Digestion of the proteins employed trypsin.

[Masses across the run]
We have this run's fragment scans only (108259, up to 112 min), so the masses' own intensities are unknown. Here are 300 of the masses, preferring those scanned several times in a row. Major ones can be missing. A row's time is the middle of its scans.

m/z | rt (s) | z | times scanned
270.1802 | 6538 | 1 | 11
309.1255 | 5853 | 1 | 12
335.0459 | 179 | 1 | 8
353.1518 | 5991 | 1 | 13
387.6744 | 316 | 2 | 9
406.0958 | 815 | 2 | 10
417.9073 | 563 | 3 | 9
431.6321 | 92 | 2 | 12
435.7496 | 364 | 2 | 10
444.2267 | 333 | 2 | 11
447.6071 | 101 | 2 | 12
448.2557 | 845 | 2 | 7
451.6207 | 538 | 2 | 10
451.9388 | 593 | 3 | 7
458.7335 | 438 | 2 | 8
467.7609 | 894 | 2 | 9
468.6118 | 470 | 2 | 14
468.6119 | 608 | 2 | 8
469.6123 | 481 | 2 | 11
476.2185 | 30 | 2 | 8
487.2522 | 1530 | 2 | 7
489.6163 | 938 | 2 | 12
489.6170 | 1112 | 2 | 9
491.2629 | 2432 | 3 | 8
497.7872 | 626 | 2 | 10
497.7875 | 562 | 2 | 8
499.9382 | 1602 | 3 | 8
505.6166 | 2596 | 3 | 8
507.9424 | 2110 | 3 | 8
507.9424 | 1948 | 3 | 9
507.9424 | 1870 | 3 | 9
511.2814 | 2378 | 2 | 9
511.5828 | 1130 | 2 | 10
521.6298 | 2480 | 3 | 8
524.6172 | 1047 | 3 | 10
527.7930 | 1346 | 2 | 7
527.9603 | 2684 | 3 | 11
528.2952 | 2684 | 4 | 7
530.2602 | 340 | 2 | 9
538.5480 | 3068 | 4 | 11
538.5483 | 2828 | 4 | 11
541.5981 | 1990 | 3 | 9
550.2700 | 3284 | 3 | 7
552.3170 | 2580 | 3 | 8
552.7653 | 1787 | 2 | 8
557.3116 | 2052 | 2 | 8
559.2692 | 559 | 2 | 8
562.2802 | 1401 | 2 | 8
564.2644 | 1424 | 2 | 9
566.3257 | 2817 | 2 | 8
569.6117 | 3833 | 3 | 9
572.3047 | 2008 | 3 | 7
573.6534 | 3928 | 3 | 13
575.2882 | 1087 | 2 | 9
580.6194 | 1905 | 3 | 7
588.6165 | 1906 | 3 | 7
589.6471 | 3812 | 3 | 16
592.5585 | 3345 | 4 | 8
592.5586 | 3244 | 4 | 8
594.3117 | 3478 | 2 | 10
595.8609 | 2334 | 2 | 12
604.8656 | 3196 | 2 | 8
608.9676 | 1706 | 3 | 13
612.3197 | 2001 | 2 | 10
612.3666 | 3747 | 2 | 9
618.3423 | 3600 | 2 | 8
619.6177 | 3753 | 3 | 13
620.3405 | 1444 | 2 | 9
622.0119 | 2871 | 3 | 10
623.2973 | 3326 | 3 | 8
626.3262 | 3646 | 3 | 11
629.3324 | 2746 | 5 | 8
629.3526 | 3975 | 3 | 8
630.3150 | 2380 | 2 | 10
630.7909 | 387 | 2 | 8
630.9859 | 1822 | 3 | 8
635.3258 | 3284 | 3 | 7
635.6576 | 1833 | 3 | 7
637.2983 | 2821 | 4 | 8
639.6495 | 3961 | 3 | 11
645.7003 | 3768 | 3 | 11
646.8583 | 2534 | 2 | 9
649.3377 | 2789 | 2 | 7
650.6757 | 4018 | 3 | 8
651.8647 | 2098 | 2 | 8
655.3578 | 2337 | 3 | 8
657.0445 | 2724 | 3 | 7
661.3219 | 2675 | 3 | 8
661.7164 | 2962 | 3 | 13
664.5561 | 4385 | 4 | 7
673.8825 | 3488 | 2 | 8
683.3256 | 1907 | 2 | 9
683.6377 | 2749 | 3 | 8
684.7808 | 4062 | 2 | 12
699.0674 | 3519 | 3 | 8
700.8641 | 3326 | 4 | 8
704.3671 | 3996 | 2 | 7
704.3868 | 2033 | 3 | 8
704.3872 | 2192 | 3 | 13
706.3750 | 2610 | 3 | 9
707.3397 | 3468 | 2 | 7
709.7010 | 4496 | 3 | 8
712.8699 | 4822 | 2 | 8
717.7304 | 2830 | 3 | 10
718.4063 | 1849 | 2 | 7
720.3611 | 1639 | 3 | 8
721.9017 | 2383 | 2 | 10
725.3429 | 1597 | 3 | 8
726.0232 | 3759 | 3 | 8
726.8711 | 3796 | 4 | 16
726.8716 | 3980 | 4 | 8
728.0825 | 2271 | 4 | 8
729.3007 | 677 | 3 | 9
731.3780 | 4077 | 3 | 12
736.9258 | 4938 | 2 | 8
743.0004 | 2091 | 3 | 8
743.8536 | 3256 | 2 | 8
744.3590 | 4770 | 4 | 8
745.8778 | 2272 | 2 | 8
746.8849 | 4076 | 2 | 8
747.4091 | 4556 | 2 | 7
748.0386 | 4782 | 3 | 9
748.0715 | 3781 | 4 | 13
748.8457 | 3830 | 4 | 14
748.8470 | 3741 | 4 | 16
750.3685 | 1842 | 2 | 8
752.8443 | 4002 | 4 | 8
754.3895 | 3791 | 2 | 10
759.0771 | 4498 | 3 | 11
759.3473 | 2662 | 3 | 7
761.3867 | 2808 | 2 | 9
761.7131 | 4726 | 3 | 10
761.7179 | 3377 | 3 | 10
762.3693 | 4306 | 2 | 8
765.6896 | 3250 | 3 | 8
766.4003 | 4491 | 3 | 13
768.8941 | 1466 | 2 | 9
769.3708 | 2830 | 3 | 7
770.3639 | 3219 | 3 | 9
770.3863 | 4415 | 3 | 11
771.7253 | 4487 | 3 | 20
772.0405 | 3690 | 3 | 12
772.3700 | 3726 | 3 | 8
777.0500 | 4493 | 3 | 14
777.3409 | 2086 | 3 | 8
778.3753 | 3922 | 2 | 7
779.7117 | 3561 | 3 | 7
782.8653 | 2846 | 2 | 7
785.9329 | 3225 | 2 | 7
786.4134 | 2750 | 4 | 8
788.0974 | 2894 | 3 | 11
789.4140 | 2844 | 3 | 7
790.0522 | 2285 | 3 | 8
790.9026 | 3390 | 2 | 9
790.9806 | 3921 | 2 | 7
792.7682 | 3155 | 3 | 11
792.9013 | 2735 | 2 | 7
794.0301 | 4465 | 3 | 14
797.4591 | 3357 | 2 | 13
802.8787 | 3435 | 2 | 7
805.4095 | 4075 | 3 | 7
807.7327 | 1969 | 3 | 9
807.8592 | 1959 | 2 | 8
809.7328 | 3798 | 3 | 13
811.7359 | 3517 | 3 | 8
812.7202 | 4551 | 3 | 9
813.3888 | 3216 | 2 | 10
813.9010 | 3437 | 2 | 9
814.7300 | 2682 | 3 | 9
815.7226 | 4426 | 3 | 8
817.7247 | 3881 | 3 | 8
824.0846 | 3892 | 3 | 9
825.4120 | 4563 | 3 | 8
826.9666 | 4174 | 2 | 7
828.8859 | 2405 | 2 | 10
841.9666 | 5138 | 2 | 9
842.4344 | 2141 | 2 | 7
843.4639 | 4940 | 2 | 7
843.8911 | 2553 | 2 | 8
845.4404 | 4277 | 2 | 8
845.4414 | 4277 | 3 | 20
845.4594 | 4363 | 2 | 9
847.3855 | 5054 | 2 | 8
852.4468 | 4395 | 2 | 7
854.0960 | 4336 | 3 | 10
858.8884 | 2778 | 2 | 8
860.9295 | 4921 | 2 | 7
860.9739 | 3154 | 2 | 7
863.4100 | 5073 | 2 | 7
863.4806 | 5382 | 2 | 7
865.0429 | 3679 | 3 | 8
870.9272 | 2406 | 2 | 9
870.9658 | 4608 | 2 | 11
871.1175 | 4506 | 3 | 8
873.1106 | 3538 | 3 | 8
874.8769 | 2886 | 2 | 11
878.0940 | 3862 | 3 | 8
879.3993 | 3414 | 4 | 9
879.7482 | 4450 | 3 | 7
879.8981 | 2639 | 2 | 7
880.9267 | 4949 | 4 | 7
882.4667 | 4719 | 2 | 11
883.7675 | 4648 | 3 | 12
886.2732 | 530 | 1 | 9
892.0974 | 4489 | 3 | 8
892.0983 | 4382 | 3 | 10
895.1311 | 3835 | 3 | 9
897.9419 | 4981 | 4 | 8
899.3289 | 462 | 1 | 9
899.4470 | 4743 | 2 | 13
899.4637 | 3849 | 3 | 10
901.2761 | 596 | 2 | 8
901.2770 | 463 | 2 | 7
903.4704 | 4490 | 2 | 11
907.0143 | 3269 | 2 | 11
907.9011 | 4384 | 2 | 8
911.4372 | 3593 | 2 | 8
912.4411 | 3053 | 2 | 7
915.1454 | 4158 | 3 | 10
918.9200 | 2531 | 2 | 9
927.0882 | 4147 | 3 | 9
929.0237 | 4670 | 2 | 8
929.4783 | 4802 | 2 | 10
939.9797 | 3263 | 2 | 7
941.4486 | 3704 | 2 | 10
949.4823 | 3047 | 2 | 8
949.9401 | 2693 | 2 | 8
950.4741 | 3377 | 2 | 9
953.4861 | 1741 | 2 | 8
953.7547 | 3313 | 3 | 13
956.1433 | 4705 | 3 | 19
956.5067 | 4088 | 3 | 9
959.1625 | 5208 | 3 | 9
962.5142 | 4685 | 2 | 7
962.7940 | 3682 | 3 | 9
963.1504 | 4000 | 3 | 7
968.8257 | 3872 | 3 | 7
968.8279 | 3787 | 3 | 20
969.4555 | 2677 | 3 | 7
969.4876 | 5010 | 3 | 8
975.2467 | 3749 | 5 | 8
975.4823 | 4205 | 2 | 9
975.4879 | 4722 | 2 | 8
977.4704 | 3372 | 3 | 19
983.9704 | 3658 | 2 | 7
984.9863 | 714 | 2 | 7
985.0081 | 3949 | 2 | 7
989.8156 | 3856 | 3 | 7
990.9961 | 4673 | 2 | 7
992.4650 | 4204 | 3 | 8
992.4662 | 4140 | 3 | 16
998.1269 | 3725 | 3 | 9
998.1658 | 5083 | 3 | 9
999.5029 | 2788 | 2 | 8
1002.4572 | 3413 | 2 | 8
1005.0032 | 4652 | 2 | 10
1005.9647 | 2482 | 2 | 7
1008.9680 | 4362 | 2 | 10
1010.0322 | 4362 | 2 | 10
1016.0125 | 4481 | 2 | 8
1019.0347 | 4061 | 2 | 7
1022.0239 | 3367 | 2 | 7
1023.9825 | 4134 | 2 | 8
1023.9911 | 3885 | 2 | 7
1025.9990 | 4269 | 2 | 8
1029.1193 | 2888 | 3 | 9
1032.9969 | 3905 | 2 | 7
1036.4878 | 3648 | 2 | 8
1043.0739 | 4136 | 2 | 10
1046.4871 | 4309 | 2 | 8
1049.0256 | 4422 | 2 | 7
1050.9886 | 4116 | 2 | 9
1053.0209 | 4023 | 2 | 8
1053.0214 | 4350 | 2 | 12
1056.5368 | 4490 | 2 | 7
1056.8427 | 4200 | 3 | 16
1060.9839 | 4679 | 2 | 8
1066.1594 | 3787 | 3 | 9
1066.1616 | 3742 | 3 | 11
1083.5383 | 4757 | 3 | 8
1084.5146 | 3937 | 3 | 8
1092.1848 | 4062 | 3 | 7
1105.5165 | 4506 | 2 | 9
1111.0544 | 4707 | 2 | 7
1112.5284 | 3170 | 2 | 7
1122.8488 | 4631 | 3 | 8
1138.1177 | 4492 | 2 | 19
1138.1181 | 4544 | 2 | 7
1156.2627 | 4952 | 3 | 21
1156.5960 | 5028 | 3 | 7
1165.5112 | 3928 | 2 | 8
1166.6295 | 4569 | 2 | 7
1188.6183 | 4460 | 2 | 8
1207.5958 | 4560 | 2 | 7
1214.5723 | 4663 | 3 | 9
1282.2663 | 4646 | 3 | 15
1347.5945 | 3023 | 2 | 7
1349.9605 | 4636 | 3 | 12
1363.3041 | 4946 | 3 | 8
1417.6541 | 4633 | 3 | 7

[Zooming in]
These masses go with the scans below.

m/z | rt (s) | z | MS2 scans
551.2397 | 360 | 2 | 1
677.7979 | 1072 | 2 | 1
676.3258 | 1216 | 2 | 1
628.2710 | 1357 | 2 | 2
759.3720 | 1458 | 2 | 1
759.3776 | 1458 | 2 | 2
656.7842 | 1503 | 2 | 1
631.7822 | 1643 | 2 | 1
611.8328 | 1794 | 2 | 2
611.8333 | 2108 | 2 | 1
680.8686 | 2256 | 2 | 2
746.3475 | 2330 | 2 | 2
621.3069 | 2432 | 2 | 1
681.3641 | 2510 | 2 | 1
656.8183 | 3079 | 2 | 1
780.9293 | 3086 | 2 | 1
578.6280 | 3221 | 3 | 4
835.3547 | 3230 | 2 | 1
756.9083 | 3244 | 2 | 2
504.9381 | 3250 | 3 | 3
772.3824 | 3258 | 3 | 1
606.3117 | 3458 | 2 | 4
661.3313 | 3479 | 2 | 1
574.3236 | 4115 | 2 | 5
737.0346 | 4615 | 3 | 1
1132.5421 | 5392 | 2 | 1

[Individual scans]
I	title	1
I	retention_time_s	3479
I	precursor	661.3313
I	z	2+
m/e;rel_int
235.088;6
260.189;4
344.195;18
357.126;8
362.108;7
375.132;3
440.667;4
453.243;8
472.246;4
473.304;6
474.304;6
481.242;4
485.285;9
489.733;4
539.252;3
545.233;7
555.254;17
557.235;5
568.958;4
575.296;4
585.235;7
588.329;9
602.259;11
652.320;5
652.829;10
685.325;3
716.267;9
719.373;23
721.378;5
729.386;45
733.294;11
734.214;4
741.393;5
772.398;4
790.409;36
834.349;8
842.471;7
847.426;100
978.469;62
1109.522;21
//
Likeliest peptide: VIMMGAMDNLVK
Match probability: 99%
Peak assignments: y_8+ (847.43), y_9+ (978.47), y_7+ (790.41), y_6+ (719.37), y_10+ (1109.52), b_3+ (344.20), y_10++ (555.25), precursor-NH3++ (652.83), y_5+ (588.33), y_4+ (473.30), precursor-H2O++ (652.32), y_9++ (489.73), y_7-H2O+ (772.40), int(GAMD) (375.13)

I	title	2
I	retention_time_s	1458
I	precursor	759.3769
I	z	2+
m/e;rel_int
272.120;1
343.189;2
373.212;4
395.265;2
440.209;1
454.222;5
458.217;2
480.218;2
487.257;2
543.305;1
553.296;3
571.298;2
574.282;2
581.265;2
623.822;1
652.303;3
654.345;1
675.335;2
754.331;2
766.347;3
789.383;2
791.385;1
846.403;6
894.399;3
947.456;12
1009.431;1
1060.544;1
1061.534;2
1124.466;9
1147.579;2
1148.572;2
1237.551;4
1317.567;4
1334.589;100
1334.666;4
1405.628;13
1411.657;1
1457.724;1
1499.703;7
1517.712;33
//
Likeliest peptide: GVDVSITGNSTNPTR
Match probability: 99%
Peak assignments: y_9+ (947.46), y_8+ (846.40), y_3+ (373.21), b_6-H2O+ (553.30), b_5+ (458.22), y_11+ isotope (1148.57), y_11++ (574.28), y_11+ (1147.58), y_6+ (675.34), b_6+ (571.30), y_7+ (789.38), y_4+ (487.26), b_3+ (272.12), y_10+ (1060.54), a_6+ (543.31), y_12++ (623.82), b_5-H2O+ (440.21), b_7-H2O+ (654.35)

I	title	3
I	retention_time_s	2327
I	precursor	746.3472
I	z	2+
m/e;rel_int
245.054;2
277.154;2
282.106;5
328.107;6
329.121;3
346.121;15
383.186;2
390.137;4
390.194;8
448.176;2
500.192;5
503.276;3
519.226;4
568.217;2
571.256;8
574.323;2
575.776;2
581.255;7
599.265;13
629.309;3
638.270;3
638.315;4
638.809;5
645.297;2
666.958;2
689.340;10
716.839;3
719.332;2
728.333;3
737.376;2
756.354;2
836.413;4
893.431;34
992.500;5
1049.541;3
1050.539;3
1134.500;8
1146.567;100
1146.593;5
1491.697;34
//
Likeliest peptide: ESEPGVGFDALNEK
Match probability: 99%
Peak assignments: y_11+ (1146.57), y_8+ (893.43), precursor+ (1491.70), b_3+ (346.12), b_6+ (599.27), y_6+ (689.34), y_3+ (390.19), b_6-H2O+ (581.26), b_3-H2O+ (328.11), b_5+ (500.19), y_9+ (992.50), y_12++ (638.32), y_7+ (836.41), y_12-H2O++ (629.31), y_10+ isotope (1050.54), b_7-H2O+ (638.27), y_4+ (503.28), y_10+ (1049.54), y_5+ (574.32)

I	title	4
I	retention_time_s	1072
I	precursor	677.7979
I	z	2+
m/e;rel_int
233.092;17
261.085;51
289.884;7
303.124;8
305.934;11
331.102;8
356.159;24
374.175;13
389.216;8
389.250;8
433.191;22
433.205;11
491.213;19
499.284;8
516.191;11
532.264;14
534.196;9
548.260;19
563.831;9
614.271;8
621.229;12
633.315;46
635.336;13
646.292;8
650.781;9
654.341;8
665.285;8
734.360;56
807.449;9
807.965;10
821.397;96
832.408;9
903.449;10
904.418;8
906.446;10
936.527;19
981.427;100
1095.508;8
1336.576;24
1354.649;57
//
Likeliest peptide: EMIC[Carbamidomethyl]STTVEER
Match probability: 99%
Peak assignments: y_8+ (981.43), y_7+ (821.40), y_6+ (734.36), b_2+ (261.09), y_5+ (633.32), b_3-H2O+ (356.16), y_8++ (491.21), a_2+ (233.09), y_4+ (532.26), b_3+ (374.18), b_5+ (621.23), b_4-H2O+ (516.19), y_3+ (433.21), b_4+ (534.20)

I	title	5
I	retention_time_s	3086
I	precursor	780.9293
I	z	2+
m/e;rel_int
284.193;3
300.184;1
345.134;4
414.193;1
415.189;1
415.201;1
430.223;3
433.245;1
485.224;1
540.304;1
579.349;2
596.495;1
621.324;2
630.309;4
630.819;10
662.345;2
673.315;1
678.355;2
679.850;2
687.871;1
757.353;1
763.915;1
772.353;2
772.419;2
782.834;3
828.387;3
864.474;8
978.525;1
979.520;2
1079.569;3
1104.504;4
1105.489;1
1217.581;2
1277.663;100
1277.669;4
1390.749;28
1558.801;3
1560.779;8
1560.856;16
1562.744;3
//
Likeliest peptide: AVIPTTNPTSTAIFK
Match probability: 90%
Peak assignments: y_13+ (1390.75), precursor+ (1560.86), y_12-NH3++ (630.82), y_8+ (864.47), y_12+ (1277.67), b_3+ (284.19), y_10+ (1079.57), precursor-NH3++ (772.42), y_5+ (579.35), int(TAIF) (433.25), y_9+ (978.53)

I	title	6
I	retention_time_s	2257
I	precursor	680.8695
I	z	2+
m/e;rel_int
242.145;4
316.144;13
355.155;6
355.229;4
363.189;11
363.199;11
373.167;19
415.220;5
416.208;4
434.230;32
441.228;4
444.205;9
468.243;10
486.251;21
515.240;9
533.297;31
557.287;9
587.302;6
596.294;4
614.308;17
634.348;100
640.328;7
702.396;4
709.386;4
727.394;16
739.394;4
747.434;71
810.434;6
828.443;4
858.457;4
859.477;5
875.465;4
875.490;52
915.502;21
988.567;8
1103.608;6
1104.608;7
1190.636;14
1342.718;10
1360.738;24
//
Likeliest peptide: AVSDLQLTVASTR
Match probability: 99%
Peak assignments: y_6+ (634.35), y_7+ (747.43), y_8+ (875.49), y_4+ (434.23), y_5+ (533.30), precursor+ (1360.74), b_5+ (486.25), b_4+ (373.17), b_6+ (614.31), b_7+ (727.39), y_11+ (1190.64), y_3+ (363.20), b_5-H2O+ (468.24), int(SDLQ) (444.21), y_9+ (988.57), y_10+ isotope (1104.61), y_11-NH3++ (587.30), b_8-H2O+ (810.43), b_4-H2O+ (355.16), y_10+ (1103.61), y_8-NH3+ (858.46), b_6-H2O+ (596.29), b_7-H2O+ (709.39), b_8+ (828.44)

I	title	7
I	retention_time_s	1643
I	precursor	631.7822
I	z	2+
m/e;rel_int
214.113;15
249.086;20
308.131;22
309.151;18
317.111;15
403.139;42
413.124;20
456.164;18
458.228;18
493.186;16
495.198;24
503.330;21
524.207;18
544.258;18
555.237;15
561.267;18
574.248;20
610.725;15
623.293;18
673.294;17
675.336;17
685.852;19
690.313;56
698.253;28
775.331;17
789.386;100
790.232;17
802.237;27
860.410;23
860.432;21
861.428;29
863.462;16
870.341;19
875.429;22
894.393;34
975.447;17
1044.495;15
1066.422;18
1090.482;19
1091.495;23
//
Likeliest peptide: TADDAVEWAER
Match probability: 99%
Peak assignments: y_6+ (789.39), y_5+ (690.31), b_4+ (403.14), y_7+ (860.43), b_8-H2O+ (870.34), y_9+ (1090.48), b_5-H2O+ (456.16), y_4-NH3+ (544.26), y_4+ (561.27), y_8+ (975.45), y_5-NH3+ (673.29), b_6-H2O+ (555.24)

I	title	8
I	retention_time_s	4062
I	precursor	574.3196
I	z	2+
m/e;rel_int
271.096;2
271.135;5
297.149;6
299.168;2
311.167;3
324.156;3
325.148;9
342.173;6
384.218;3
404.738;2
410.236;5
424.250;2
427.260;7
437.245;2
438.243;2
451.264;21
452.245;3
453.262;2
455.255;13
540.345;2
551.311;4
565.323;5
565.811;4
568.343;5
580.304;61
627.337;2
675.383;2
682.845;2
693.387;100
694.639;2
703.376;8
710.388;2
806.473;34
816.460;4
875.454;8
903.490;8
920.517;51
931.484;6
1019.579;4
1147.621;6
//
Likeliest peptide: AGVNLLEYLR
Match probability: 99%
Peak assignments: y_5+ (693.39), y_4+ (580.30), y_7+ (920.52), y_6+ (806.47), y_3+ (451.26), b_5+ (455.26), b_4-NH3+ (325.15), y_7-NH3+ (903.49), a_5+ (427.26), b_4+ (342.17), precursor-H2O++ (565.32), b_6+ (568.34), int(GVN) (271.14), y_8+ (1019.58), b_6-NH3+ (551.31), precursor-NH3++ (565.81), int(GVNL) (384.22), y_7-NH3++ (452.25), y_5-H2O+ (675.38), a_6+ (540.35), b_5-H2O+ (437.25)

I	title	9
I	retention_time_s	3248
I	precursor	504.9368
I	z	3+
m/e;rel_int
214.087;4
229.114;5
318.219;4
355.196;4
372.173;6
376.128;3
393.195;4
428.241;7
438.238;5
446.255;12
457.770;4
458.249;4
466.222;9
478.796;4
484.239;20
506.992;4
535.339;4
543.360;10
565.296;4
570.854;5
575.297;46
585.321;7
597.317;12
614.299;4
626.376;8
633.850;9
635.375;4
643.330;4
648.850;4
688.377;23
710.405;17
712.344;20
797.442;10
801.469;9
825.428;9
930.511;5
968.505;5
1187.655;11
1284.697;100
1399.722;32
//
Likeliest peptide: LDPKEEILEEIGK
Match probability: 99%
Peak assignments: y_11+ (1284.70), y_5+ (575.30), y_12+ (1399.72), y_6+ (688.38), int(PKEE) (484.24), b_6+ (712.34), int(PKEEIL) (710.41), y_4+ (446.26), int(PKEEI) (597.32), y_10+ (1187.66), y_11-H2O++ (633.85), y_7+ (801.47), b_7+ (825.43), y_10-H2O++ (585.32), y_4-H2O+ (428.24), int(EEI) (372.17), y_8+ (930.51), b_2+ (229.11), int(PKE) (355.20), b_5-H2O+ (565.30)

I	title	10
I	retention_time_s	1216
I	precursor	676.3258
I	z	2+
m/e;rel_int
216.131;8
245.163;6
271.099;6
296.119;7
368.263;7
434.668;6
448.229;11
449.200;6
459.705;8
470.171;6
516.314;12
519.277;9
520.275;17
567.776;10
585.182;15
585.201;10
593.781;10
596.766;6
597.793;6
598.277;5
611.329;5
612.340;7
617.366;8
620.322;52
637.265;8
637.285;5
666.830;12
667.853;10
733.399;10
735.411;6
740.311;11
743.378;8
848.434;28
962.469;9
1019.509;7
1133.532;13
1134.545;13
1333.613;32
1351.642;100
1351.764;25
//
Likeliest peptide: FANGNDLTASDVK
Match probability: 99%
Peak assignments: precursor+ (1351.64), y_6+ (620.32), y_8+ (848.43), y_11+ isotope (1134.55), y_11+ (1133.53), y_12-H2O++ (593.78), y_7+ (733.40), y_5+ (519.28), y_9+ (962.47), y_10+ (1019.51)

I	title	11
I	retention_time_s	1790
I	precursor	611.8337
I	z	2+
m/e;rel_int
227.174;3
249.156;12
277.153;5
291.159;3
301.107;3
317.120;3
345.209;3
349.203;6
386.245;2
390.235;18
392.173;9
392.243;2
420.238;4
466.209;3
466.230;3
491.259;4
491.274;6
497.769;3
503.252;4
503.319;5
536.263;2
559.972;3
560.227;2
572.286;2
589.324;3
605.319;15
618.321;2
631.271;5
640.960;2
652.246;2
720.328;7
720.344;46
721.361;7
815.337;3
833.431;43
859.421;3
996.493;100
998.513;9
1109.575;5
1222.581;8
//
Likeliest peptide: LIYLDNAATTK
Match probability: 99%
Peak assignments: y_9+ (996.49), y_7+ (720.34), y_8+ (833.43), b_3+ (390.24), y_6+ (605.32), int(IY-CO) (249.16), y_5+ (491.27), y_3+ (349.20), b_4+ (503.32), int(IY) (277.15), y_10+ (1109.58), y_4+ (420.24), b_2+ (227.17)

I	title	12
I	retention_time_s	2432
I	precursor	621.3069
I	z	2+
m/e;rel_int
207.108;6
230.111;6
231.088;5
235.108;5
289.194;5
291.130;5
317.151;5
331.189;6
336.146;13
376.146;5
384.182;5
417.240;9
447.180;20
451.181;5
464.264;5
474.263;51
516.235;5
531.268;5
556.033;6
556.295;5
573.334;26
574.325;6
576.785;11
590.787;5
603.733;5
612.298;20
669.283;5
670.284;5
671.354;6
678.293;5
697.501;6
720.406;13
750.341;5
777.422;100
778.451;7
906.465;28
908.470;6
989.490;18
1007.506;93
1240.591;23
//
Likeliest peptide: AYTEGFVGELR
Match probability: 99%
Peak assignments: y_7+ (777.42), y_9+ (1007.51), y_4+ (474.26), y_8+ (906.47), y_5+ (573.33), b_4-H2O+ (447.18), precursor-H2O++ (612.30), y_9-H2O+ (989.49), y_6+ (720.41), y_10-H2O++ (576.79), y_3+ (417.24), int(YTEG) (451.18), b_2+ (235.11), b_6+ (669.28), b_7-H2O+ (750.34)

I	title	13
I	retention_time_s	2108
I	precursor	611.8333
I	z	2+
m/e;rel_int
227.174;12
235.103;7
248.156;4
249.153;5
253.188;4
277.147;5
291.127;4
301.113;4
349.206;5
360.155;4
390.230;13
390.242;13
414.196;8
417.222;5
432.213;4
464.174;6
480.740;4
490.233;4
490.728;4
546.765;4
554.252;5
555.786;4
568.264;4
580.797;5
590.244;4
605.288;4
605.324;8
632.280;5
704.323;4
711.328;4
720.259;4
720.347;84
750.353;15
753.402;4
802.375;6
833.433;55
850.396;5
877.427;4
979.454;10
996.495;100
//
Same precursor as scan 11, but 5 min later. The peaks in common include scan 11's b_2+, b_3+, y_3+, y_6+, y_7+, y_8+ and y_9+.
Likeliest peptide: LIYLDNAATTK
Match probability: 99%
Peak assignments: y_9+ (996.50), y_7+ (720.35), y_8+ (833.43), b_3+ (390.24), b_2+ (227.17), y_9-NH3+ (979.45), y_6+ (605.32), int(LDNA) (414.20), y_3+ (349.21), y_8++ (417.22), y_2+ (248.16), int(DNA) (301.11), y_9-NH3++ (490.23)

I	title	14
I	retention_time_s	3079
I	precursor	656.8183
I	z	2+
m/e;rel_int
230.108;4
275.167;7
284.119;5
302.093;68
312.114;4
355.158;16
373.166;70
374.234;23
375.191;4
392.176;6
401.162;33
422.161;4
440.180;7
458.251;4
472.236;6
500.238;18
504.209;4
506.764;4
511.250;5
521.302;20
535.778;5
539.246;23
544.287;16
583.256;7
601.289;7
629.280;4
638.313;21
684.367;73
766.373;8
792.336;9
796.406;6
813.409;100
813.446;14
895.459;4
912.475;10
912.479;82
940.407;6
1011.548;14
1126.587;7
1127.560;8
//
Likeliest peptide: ADDVVEYFVQK
Match probability: 99%
Peak assignments: y_6+ (813.41), y_7+ (912.48), y_5+ (684.37), a_4+ (373.17), b_3+ (302.09), b_4+ (401.16), int(VEYF) (539.25), y_3+ (374.23), y_4+ (521.30), b_5+ (500.24), y_8+ (1011.55), b_7+ (792.34), int(EYF) (440.18), y_9+ (1126.59), y_2+ (275.17), a_5+ (472.24), int(VEY) (392.18), y_7-NH3+ (895.46), b_6+ (629.28)

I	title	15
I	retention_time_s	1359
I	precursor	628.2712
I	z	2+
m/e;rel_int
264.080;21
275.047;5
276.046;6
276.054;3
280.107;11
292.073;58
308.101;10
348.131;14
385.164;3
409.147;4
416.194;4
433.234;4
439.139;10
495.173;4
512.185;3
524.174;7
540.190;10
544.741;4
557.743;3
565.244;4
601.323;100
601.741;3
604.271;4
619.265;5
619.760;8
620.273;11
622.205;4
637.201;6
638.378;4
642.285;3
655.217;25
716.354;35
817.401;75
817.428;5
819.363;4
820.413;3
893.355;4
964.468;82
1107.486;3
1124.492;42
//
Likeliest peptide: MC[Carbamidomethyl]FTDPAQGTK
Match probability: 99%
Peak assignments: y_6+ (601.32), y_9+ (964.47), y_8+ (817.40), b_2+ (292.07), y_10+ (1124.49), y_7+ (716.35), b_5+ (655.22), a_2+ (264.08), int(C[Carbamidomethyl]F-CO) (280.11), int(C[Carbamidomethyl]F) (308.10), b_4+ (540.19), b_3+ (439.14), precursor-NH3++ (619.76), int(C[Carbamidomethyl]FTD) (524.17), b_5-H2O+ (637.20), precursor-H2O++ (619.27), y_4+ (433.23), int(C[Carbamidomethyl]FT) (409.15), y_10-NH3+ (1107.49)

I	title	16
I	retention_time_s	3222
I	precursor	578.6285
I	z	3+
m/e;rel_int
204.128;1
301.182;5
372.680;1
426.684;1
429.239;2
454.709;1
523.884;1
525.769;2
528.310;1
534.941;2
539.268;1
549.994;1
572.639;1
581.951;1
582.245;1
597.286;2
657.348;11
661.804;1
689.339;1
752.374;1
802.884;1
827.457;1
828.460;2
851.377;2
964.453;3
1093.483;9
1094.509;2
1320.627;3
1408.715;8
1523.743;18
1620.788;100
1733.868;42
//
Likeliest peptide: LPDFRDYGIEVQPGK
Match probability: 99%
Peak assignments: y_14+ (1620.79), precursor+ (1733.87), y_13+ (1523.74), y_6+ (657.35), y_12+ (1408.72), y_3+ (301.18), b_8+ (964.45), y_4+ (429.24), b_9++ (539.27), b_6++ (372.68), y_8+ (827.46), precursor-H2O+++ (572.64), y_5+ (528.31)

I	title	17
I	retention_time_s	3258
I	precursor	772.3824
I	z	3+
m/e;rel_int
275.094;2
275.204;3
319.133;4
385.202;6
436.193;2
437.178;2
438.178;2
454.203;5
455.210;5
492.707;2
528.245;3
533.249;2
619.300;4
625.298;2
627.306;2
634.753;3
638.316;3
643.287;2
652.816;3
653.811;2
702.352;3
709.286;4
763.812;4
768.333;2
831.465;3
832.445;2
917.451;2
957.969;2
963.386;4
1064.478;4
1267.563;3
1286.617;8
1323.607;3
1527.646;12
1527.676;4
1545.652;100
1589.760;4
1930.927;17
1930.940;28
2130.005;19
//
Likeliest peptide: AIAEPMLGEVGEDATVINDDKK
Match probability: 90%
Peak assignments: y_18+ (1930.94), y_12-H2O+ (1286.62), b_4+ (385.20), y_15+ (1589.76), y_5+ (619.30), int(PMLGE) (528.25), y_13++ (702.35), y_12++ (652.82), y_7+ (831.47), y_2+ (275.20), y_17++ (917.45)

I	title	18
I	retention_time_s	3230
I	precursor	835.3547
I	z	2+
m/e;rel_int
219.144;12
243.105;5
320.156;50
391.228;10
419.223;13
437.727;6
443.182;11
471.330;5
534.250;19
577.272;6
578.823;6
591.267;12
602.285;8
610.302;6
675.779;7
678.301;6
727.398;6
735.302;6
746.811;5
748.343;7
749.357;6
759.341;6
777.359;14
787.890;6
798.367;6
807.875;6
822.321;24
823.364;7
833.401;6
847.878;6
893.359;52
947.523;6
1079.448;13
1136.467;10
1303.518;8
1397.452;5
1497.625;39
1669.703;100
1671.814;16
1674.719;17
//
Likeliest peptide: TAFVDGWASEYEASH
Match probability: 99%
Peak assignments: precursor+ (1669.70), y_8+ (893.36), b_3+ (320.16), y_13+ (1497.63), y_7+ (822.32), b_5+ (534.25), b_7+ (777.36), b_4+ (419.22), y_9+ (1079.45), b_6+ (591.27), y_4+ (443.18), y_10+ (1136.47), a_4+ (391.23), y_12++ (675.78), y_6+ (735.30), a_7+ (749.36), b_7-H2O+ (759.34), y_2+ (243.11)

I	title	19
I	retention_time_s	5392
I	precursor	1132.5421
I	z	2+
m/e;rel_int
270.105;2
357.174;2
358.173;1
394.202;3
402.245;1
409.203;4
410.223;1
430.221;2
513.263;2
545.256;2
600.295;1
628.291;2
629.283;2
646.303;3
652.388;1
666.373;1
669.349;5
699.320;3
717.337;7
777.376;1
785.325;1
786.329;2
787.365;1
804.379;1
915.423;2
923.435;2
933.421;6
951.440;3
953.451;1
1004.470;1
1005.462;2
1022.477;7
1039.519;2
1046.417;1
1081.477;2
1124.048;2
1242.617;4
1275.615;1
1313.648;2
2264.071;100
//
Likeliest peptide: STGIADTASFAPEAEFFIFDK
Match probability: 99%
Peak assignments: precursor+ (2264.07), b_11+ (1022.48), b_8+ (717.34), b_10-H2O+ (933.42), y_5+ (669.35), y_3+ (409.20), y_10+ (1242.62), b_8-H2O+ (699.32), b_7+ (646.30), b_10+ (951.44), b_6+ (545.26), b_7-H2O+ (628.29), y_11+ (1313.65), precursor-NH3++ (1124.05), b_5+ (430.22), int(GIAD) (357.17), b_9+ (804.38), y_17++ (953.45), b_11-H2O+ (1004.47)

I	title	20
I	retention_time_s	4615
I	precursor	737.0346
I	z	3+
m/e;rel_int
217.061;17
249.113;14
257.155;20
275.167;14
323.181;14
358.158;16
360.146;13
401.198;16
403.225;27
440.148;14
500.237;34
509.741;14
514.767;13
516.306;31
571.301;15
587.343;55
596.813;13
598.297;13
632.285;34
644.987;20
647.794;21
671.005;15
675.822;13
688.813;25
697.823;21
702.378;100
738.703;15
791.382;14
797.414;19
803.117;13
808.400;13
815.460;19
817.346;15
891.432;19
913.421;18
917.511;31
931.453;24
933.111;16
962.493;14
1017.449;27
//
Likeliest peptide: YPANWQGLSFETLDAIQQK
Match probability: 90%
Peak assignments: y_6+ (702.38), y_5+ (587.34), b_5+ (632.29), y_4+ (516.31), y_3+ (403.23), y_7+ (815.46), b_8-NH3+ (913.42), int(TLDA) (401.20), b_7+ (817.35), y_2+ (275.17), y_9-NH3++ (514.77), y_10++ (596.81)

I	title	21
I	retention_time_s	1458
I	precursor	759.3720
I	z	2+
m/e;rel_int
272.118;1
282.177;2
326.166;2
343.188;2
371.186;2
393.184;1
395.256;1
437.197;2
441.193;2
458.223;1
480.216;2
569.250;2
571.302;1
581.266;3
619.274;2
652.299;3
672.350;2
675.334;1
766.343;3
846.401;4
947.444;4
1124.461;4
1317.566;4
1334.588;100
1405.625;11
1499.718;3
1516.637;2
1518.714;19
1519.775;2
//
Same precursor as scan 2 and at about the same time. Shared peaks include scan 2's b_3+, b_5+, b_6+, y_6+, y_8+ and y_9+.
Likeliest peptide: GVDVSITGNSTNPTR
Match probability: 90%
Peak assignments: y_8+ (846.40), y_9+ (947.44), b_4+ (371.19), b_7+ (672.35), b_6+ (571.30), y_6+ (675.33), b_5+ (458.22), b_3+ (272.12)

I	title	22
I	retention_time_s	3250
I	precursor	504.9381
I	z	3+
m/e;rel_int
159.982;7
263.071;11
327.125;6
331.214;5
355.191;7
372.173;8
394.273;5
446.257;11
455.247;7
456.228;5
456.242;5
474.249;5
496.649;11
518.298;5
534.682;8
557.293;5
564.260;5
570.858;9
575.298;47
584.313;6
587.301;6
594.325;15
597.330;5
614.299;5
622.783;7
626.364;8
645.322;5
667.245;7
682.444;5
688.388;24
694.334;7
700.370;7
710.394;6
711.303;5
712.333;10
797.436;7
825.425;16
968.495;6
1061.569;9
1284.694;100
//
Same precursor as scan 9 and at about the same time. Shared peaks include scan 9's b_7+, y_4+, y_5+, y_6+ and y_11+.
Likeliest peptide: LDPKEEILEEIGK
Match probability: 99%
Peak assignments: y_11+ (1284.69), y_5+ (575.30), y_6+ (688.39), b_7+ (825.43), y_10++ (594.33), y_4+ (446.26), int(EEI) (372.17), y_12++ (700.37), b_6-H2O+ (694.33), a_7+ (797.44), y_5-H2O+ (557.29)

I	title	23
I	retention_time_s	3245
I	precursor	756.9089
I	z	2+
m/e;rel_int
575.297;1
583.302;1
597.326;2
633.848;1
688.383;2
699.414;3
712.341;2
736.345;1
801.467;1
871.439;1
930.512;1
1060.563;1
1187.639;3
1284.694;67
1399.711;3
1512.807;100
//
The same neutral mass as scan 22, in a different charge state and at about the same time. The peaks in common include that scan's y_5+, y_6+ and y_11+.
Likeliest peptide: LDPKEEILEEIGK
Match probability: 99%
Peak assignments: precursor+ (1512.81), y_11+ (1284.69), y_10+ (1187.64), y_12+ (1399.71), y_6+ (688.38), b_6+ (712.34), y_8+ (930.51), y_11-H2O++ (633.85), y_7+ (801.47), b_5+ (583.30), y_5+ (575.30)

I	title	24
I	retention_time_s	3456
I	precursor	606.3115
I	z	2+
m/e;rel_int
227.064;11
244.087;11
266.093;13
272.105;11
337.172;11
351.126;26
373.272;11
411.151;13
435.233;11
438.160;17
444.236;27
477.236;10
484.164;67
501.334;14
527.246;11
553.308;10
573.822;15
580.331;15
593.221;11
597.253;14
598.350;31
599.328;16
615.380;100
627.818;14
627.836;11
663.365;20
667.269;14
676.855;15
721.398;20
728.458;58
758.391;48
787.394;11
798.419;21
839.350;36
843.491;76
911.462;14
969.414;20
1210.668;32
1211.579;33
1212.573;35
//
Likeliest peptide: [Gln->pyro-Glu]-QEQDLNQLLK
Match probability: 99%
Peak assignments: y_5+ (615.38), y_7+ (843.49), b_4+ (484.16), y_6+ (728.46), b_7+ (839.35), y_5-NH3+ (598.35), b_3-H2O+ (351.13), y_4+ (501.33), b_5+ (597.25)

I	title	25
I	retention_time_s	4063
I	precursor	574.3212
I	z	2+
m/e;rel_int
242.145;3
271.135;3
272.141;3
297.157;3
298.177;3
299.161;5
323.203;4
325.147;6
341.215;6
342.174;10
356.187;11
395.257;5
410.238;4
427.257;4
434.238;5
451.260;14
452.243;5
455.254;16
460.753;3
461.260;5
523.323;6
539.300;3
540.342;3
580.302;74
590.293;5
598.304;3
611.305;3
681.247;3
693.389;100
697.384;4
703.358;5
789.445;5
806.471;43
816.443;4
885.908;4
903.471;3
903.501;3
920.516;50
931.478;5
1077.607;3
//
Same precursor as scan 8 and at about the same time. Shared peaks include that scan's b_4+, b_5+, y_3+, y_4+, y_5+, y_6+ and y_7+.
Likeliest peptide: AGVNLLEYLR
Match probability: 99%
Peak assignments: y_5+ (693.39), y_4+ (580.30), y_7+ (920.52), y_6+ (806.47), b_5+ (455.25), y_3+ (451.26), b_4+ (342.17), b_4-NH3+ (325.15), int(NLL) (341.22), y_7-NH3++ (452.24), y_6-NH3+ (789.45), y_3-NH3+ (434.24), b_7+ (697.38), y_7++ (460.75), y_7-NH3+ (903.50), int(GVN) (271.14)

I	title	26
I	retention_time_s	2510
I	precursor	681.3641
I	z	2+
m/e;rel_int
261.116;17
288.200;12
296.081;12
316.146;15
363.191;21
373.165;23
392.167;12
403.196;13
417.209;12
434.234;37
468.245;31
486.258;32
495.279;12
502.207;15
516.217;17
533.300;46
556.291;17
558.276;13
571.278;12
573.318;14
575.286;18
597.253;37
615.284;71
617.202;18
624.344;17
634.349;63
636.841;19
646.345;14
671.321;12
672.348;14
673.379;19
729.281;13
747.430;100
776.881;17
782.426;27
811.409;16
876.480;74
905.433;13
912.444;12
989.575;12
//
Against scan 6, the neutral mass is about 0.99 Da heavier. The peaks in common include scan 6's b_4+, b_5+, y_4+, y_5+, y_6+ and y_7+. Moved by the same mass: that scan's y_8+ to 876.48, y_9+ to 989.58.
Likeliest peptide: AVSDLQ[Deamidated]LTVASTR
Match probability: 99%
Peak assignments: y_7+ (747.43), y_8+ (876.48), y_6+ (634.35), y_5+ (533.30), y_4+ (434.23), b_5+ (486.26), b_5-H2O+ (468.25), b_4+ (373.17), y_12-H2O++ (636.84), b_8-H2O+ (811.41), int(SDL) (316.15), y_4-NH3+ (417.21), y_9++ (495.28), y_9+ (989.58)

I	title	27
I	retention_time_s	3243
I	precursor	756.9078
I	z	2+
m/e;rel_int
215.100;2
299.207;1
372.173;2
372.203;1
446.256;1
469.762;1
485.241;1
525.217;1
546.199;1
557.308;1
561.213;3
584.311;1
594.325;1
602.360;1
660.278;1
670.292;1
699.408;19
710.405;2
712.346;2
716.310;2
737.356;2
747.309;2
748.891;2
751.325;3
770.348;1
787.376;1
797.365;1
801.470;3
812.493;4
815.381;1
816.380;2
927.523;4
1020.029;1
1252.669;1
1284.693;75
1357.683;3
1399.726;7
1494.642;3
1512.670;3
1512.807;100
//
The same precursor as scan 23 and at about the same time. Recurring here: that scan's b_6+, y_7+, y_11+ and y_12+.
Likeliest peptide: LDPKEEILEEIGK
Match probability: 99%
Peak assignments: precursor+ (1512.81), y_11+ (1284.69), y_12+ (1399.73), y_7+ (801.47), int(PKEEIL) (710.41), b_6+ (712.35), int(EEI) (372.17), y_4+ (446.26), y_3-H2O+ (299.21), y_10++ (594.33), b_8++ (469.76)

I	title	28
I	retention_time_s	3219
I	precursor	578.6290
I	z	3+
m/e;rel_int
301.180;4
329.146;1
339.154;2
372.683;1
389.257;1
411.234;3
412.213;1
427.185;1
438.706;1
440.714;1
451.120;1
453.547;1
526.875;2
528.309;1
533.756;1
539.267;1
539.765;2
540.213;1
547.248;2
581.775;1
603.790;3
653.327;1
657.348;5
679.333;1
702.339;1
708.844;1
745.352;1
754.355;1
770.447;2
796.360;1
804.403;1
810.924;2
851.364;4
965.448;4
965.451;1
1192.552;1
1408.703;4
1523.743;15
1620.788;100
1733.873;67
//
Same precursor as scan 16 and at about the same time. Recurring here: that scan's b_6++, b_9++, y_3+, y_5+, y_6+, y_12+, y_13+ and y_14+.
Likeliest peptide: LPDFRDYGIEVQPGK
Match probability: 99%
Peak assignments: y_14+ (1620.79), precursor+ (1733.87), y_13+ (1523.74), y_6+ (657.35), y_12+ (1408.70), y_3+ (301.18), y_4-H2O+ (411.23), b_10++ (603.79), y_7+ (770.45), b_9++ isotope (539.77), b_12-NH3++ (708.84), y_5+ (528.31), b_9++ (539.27), y_4-NH3+ (412.21), b_6++ (372.68), b_11++ (653.33)

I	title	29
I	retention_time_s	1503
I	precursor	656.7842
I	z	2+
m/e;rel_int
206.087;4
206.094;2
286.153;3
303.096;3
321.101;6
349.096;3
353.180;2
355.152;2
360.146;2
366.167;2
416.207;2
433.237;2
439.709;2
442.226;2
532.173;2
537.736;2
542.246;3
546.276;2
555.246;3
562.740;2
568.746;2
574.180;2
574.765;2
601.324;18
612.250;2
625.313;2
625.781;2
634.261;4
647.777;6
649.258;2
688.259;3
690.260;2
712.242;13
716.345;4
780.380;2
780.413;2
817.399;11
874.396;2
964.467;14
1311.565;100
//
Against scan 15, the neutral mass is about 57.03 Da heavier. Recurring here: that scan's y_4+, y_6+, y_7+, y_8+ and y_9+. Shifted by that mass: that scan's b_2+ to 349.10, b_5+ to 712.24.
Likeliest peptide: [Carbamidomethyl]-MC[Carbamidomethyl]FTDPAQGTK
Match probability: 85%
Other candidates: M[Carbamidomethyl]C[Carbamidomethyl]FTDPAQGTK (prob. 5%)
Localization is not certain.
Peak assignments, assuming the first: y_6+ (601.32), y_9+ (964.47), b_5+ (712.24), y_8+ (817.40), precursor-H2O++ (647.78), a_2+ (321.10), y_7+ (716.35), b_2+ (349.10), y_4-NH3+ (416.21), y_4+ (433.24)

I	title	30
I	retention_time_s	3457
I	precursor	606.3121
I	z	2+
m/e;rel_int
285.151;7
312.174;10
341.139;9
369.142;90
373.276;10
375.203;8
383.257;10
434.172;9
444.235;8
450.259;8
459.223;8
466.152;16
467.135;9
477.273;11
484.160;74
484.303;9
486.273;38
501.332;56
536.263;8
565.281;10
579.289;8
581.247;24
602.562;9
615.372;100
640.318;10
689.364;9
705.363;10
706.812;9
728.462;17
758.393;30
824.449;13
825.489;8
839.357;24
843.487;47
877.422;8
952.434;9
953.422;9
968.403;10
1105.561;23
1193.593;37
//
Same precursor as scan 24 and at about the same time. Shared peaks include that scan's b_4+, b_7+, y_4+, y_5+, y_6+ and y_7+.
Likeliest peptide: [Gln->pyro-Glu]-QEQDLNQLLK
Match probability: 99%
Peak assignments: y_5+ (615.37), b_3+ (369.14), b_4+ (484.16), y_4+ (501.33), y_7+ (843.49), y_8++ (486.27), b_7+ (839.36), y_6+ (728.46), b_4-H2O+ (466.15), y_8-H2O++ (477.27), y_3+ (373.28), b_8+ (952.43), a_3+ (341.14), b_4-NH3+ (467.14), y_4-NH3+ (484.30), y_7-H2O+ (825.49)

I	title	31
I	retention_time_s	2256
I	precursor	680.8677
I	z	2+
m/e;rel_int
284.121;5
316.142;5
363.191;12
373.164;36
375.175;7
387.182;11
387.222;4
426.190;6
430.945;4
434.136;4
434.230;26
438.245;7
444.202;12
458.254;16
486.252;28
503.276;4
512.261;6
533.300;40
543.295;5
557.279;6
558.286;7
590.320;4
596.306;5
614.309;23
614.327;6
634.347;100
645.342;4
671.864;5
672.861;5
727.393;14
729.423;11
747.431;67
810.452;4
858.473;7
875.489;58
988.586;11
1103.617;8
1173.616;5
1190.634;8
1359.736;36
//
Same precursor as scan 6 and at about the same time. Recurring here: scan 6's b_7+, y_3+, y_4+, y_5+, y_6+, y_7+, y_8+ and y_11+.
Likeliest peptide: AVSDLQLTVASTR
Match probability: 99%
Peak assignments: y_6+ (634.35), y_7+ (747.43), y_8+ (875.49), y_5+ (533.30), b_4+ (373.16), b_5+ (486.25), y_4+ (434.23), b_6+ (614.31), a_5+ (458.25), b_7+ (727.39), y_3+ (363.19), int(SDLQ) (444.20), y_7-H2O+ (729.42), y_11+ (1190.63), y_8++ (438.25), precursor-H2O++ (671.86), y_10-H2O++ (543.30), b_6-H2O+ (596.31), y_11-NH3+ (1173.62)

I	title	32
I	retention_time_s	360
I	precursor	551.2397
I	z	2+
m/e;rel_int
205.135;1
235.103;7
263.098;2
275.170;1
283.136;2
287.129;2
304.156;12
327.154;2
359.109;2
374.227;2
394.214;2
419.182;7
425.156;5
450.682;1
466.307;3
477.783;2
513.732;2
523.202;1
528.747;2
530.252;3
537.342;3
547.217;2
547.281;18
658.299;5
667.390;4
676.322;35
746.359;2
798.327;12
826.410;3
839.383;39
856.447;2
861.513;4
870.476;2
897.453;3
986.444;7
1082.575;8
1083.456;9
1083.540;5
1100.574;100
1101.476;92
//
Likeliest peptide: DFYEKDER
Match probability: 99%
Peak assignments: precursor+ (1101.48), y_6+ (839.38), y_5+ (676.32), y_4+ (547.28), y_2+ (304.16), b_6+ (798.33), y_3+ (419.18), a_2+ (235.10), y_7+ (986.44), y_5-H2O+ (658.30), y_4-NH3+ (530.25), y_2-NH3+ (287.13), b_2+ (263.10)

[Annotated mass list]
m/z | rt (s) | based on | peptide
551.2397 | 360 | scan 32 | DFYEKDER
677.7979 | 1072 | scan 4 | EMIC[Carbamidomethyl]STTVEER
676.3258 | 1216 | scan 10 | FANGNDLTASDVK
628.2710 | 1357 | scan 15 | MC[Carbamidomethyl]FTDPAQGTK
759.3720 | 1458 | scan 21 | GVDVSITGNSTNPTR
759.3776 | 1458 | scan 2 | GVDVSITGNSTNPTR
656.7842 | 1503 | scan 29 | [Carbamidomethyl]-MC[Carbamidomethyl]FTDPAQGTK (site uncertain)
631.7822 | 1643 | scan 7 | TADDAVEWAER
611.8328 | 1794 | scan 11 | LIYLDNAATTK
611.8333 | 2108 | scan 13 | LIYLDNAATTK
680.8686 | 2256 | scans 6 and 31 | AVSDLQLTVASTR
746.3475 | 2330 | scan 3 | ESEPGVGFDALNEK
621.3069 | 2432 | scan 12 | AYTEGFVGELR
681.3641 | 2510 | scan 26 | AVSDLQ[Deamidated]LTVASTR
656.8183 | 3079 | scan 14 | ADDVVEYFVQK
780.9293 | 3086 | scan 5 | AVIPTTNPTSTAIFK
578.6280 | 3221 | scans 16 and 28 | LPDFRDYGIEVQPGK
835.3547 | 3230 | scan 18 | TAFVDGWASEYEASH
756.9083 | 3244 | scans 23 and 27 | LDPKEEILEEIGK
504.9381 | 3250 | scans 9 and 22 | LDPKEEILEEIGK
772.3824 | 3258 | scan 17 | AIAEPMLGEVGEDATVINDDKK
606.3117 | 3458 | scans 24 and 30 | [Gln->pyro-Glu]-QEQDLNQLLK
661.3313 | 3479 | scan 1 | VIMMGAMDNLVK
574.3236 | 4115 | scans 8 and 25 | AGVNLLEYLR
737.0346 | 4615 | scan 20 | YPANWQGLSFETLDAIQQK
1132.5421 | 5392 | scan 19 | STGIADTASFAPEAEFFIFDK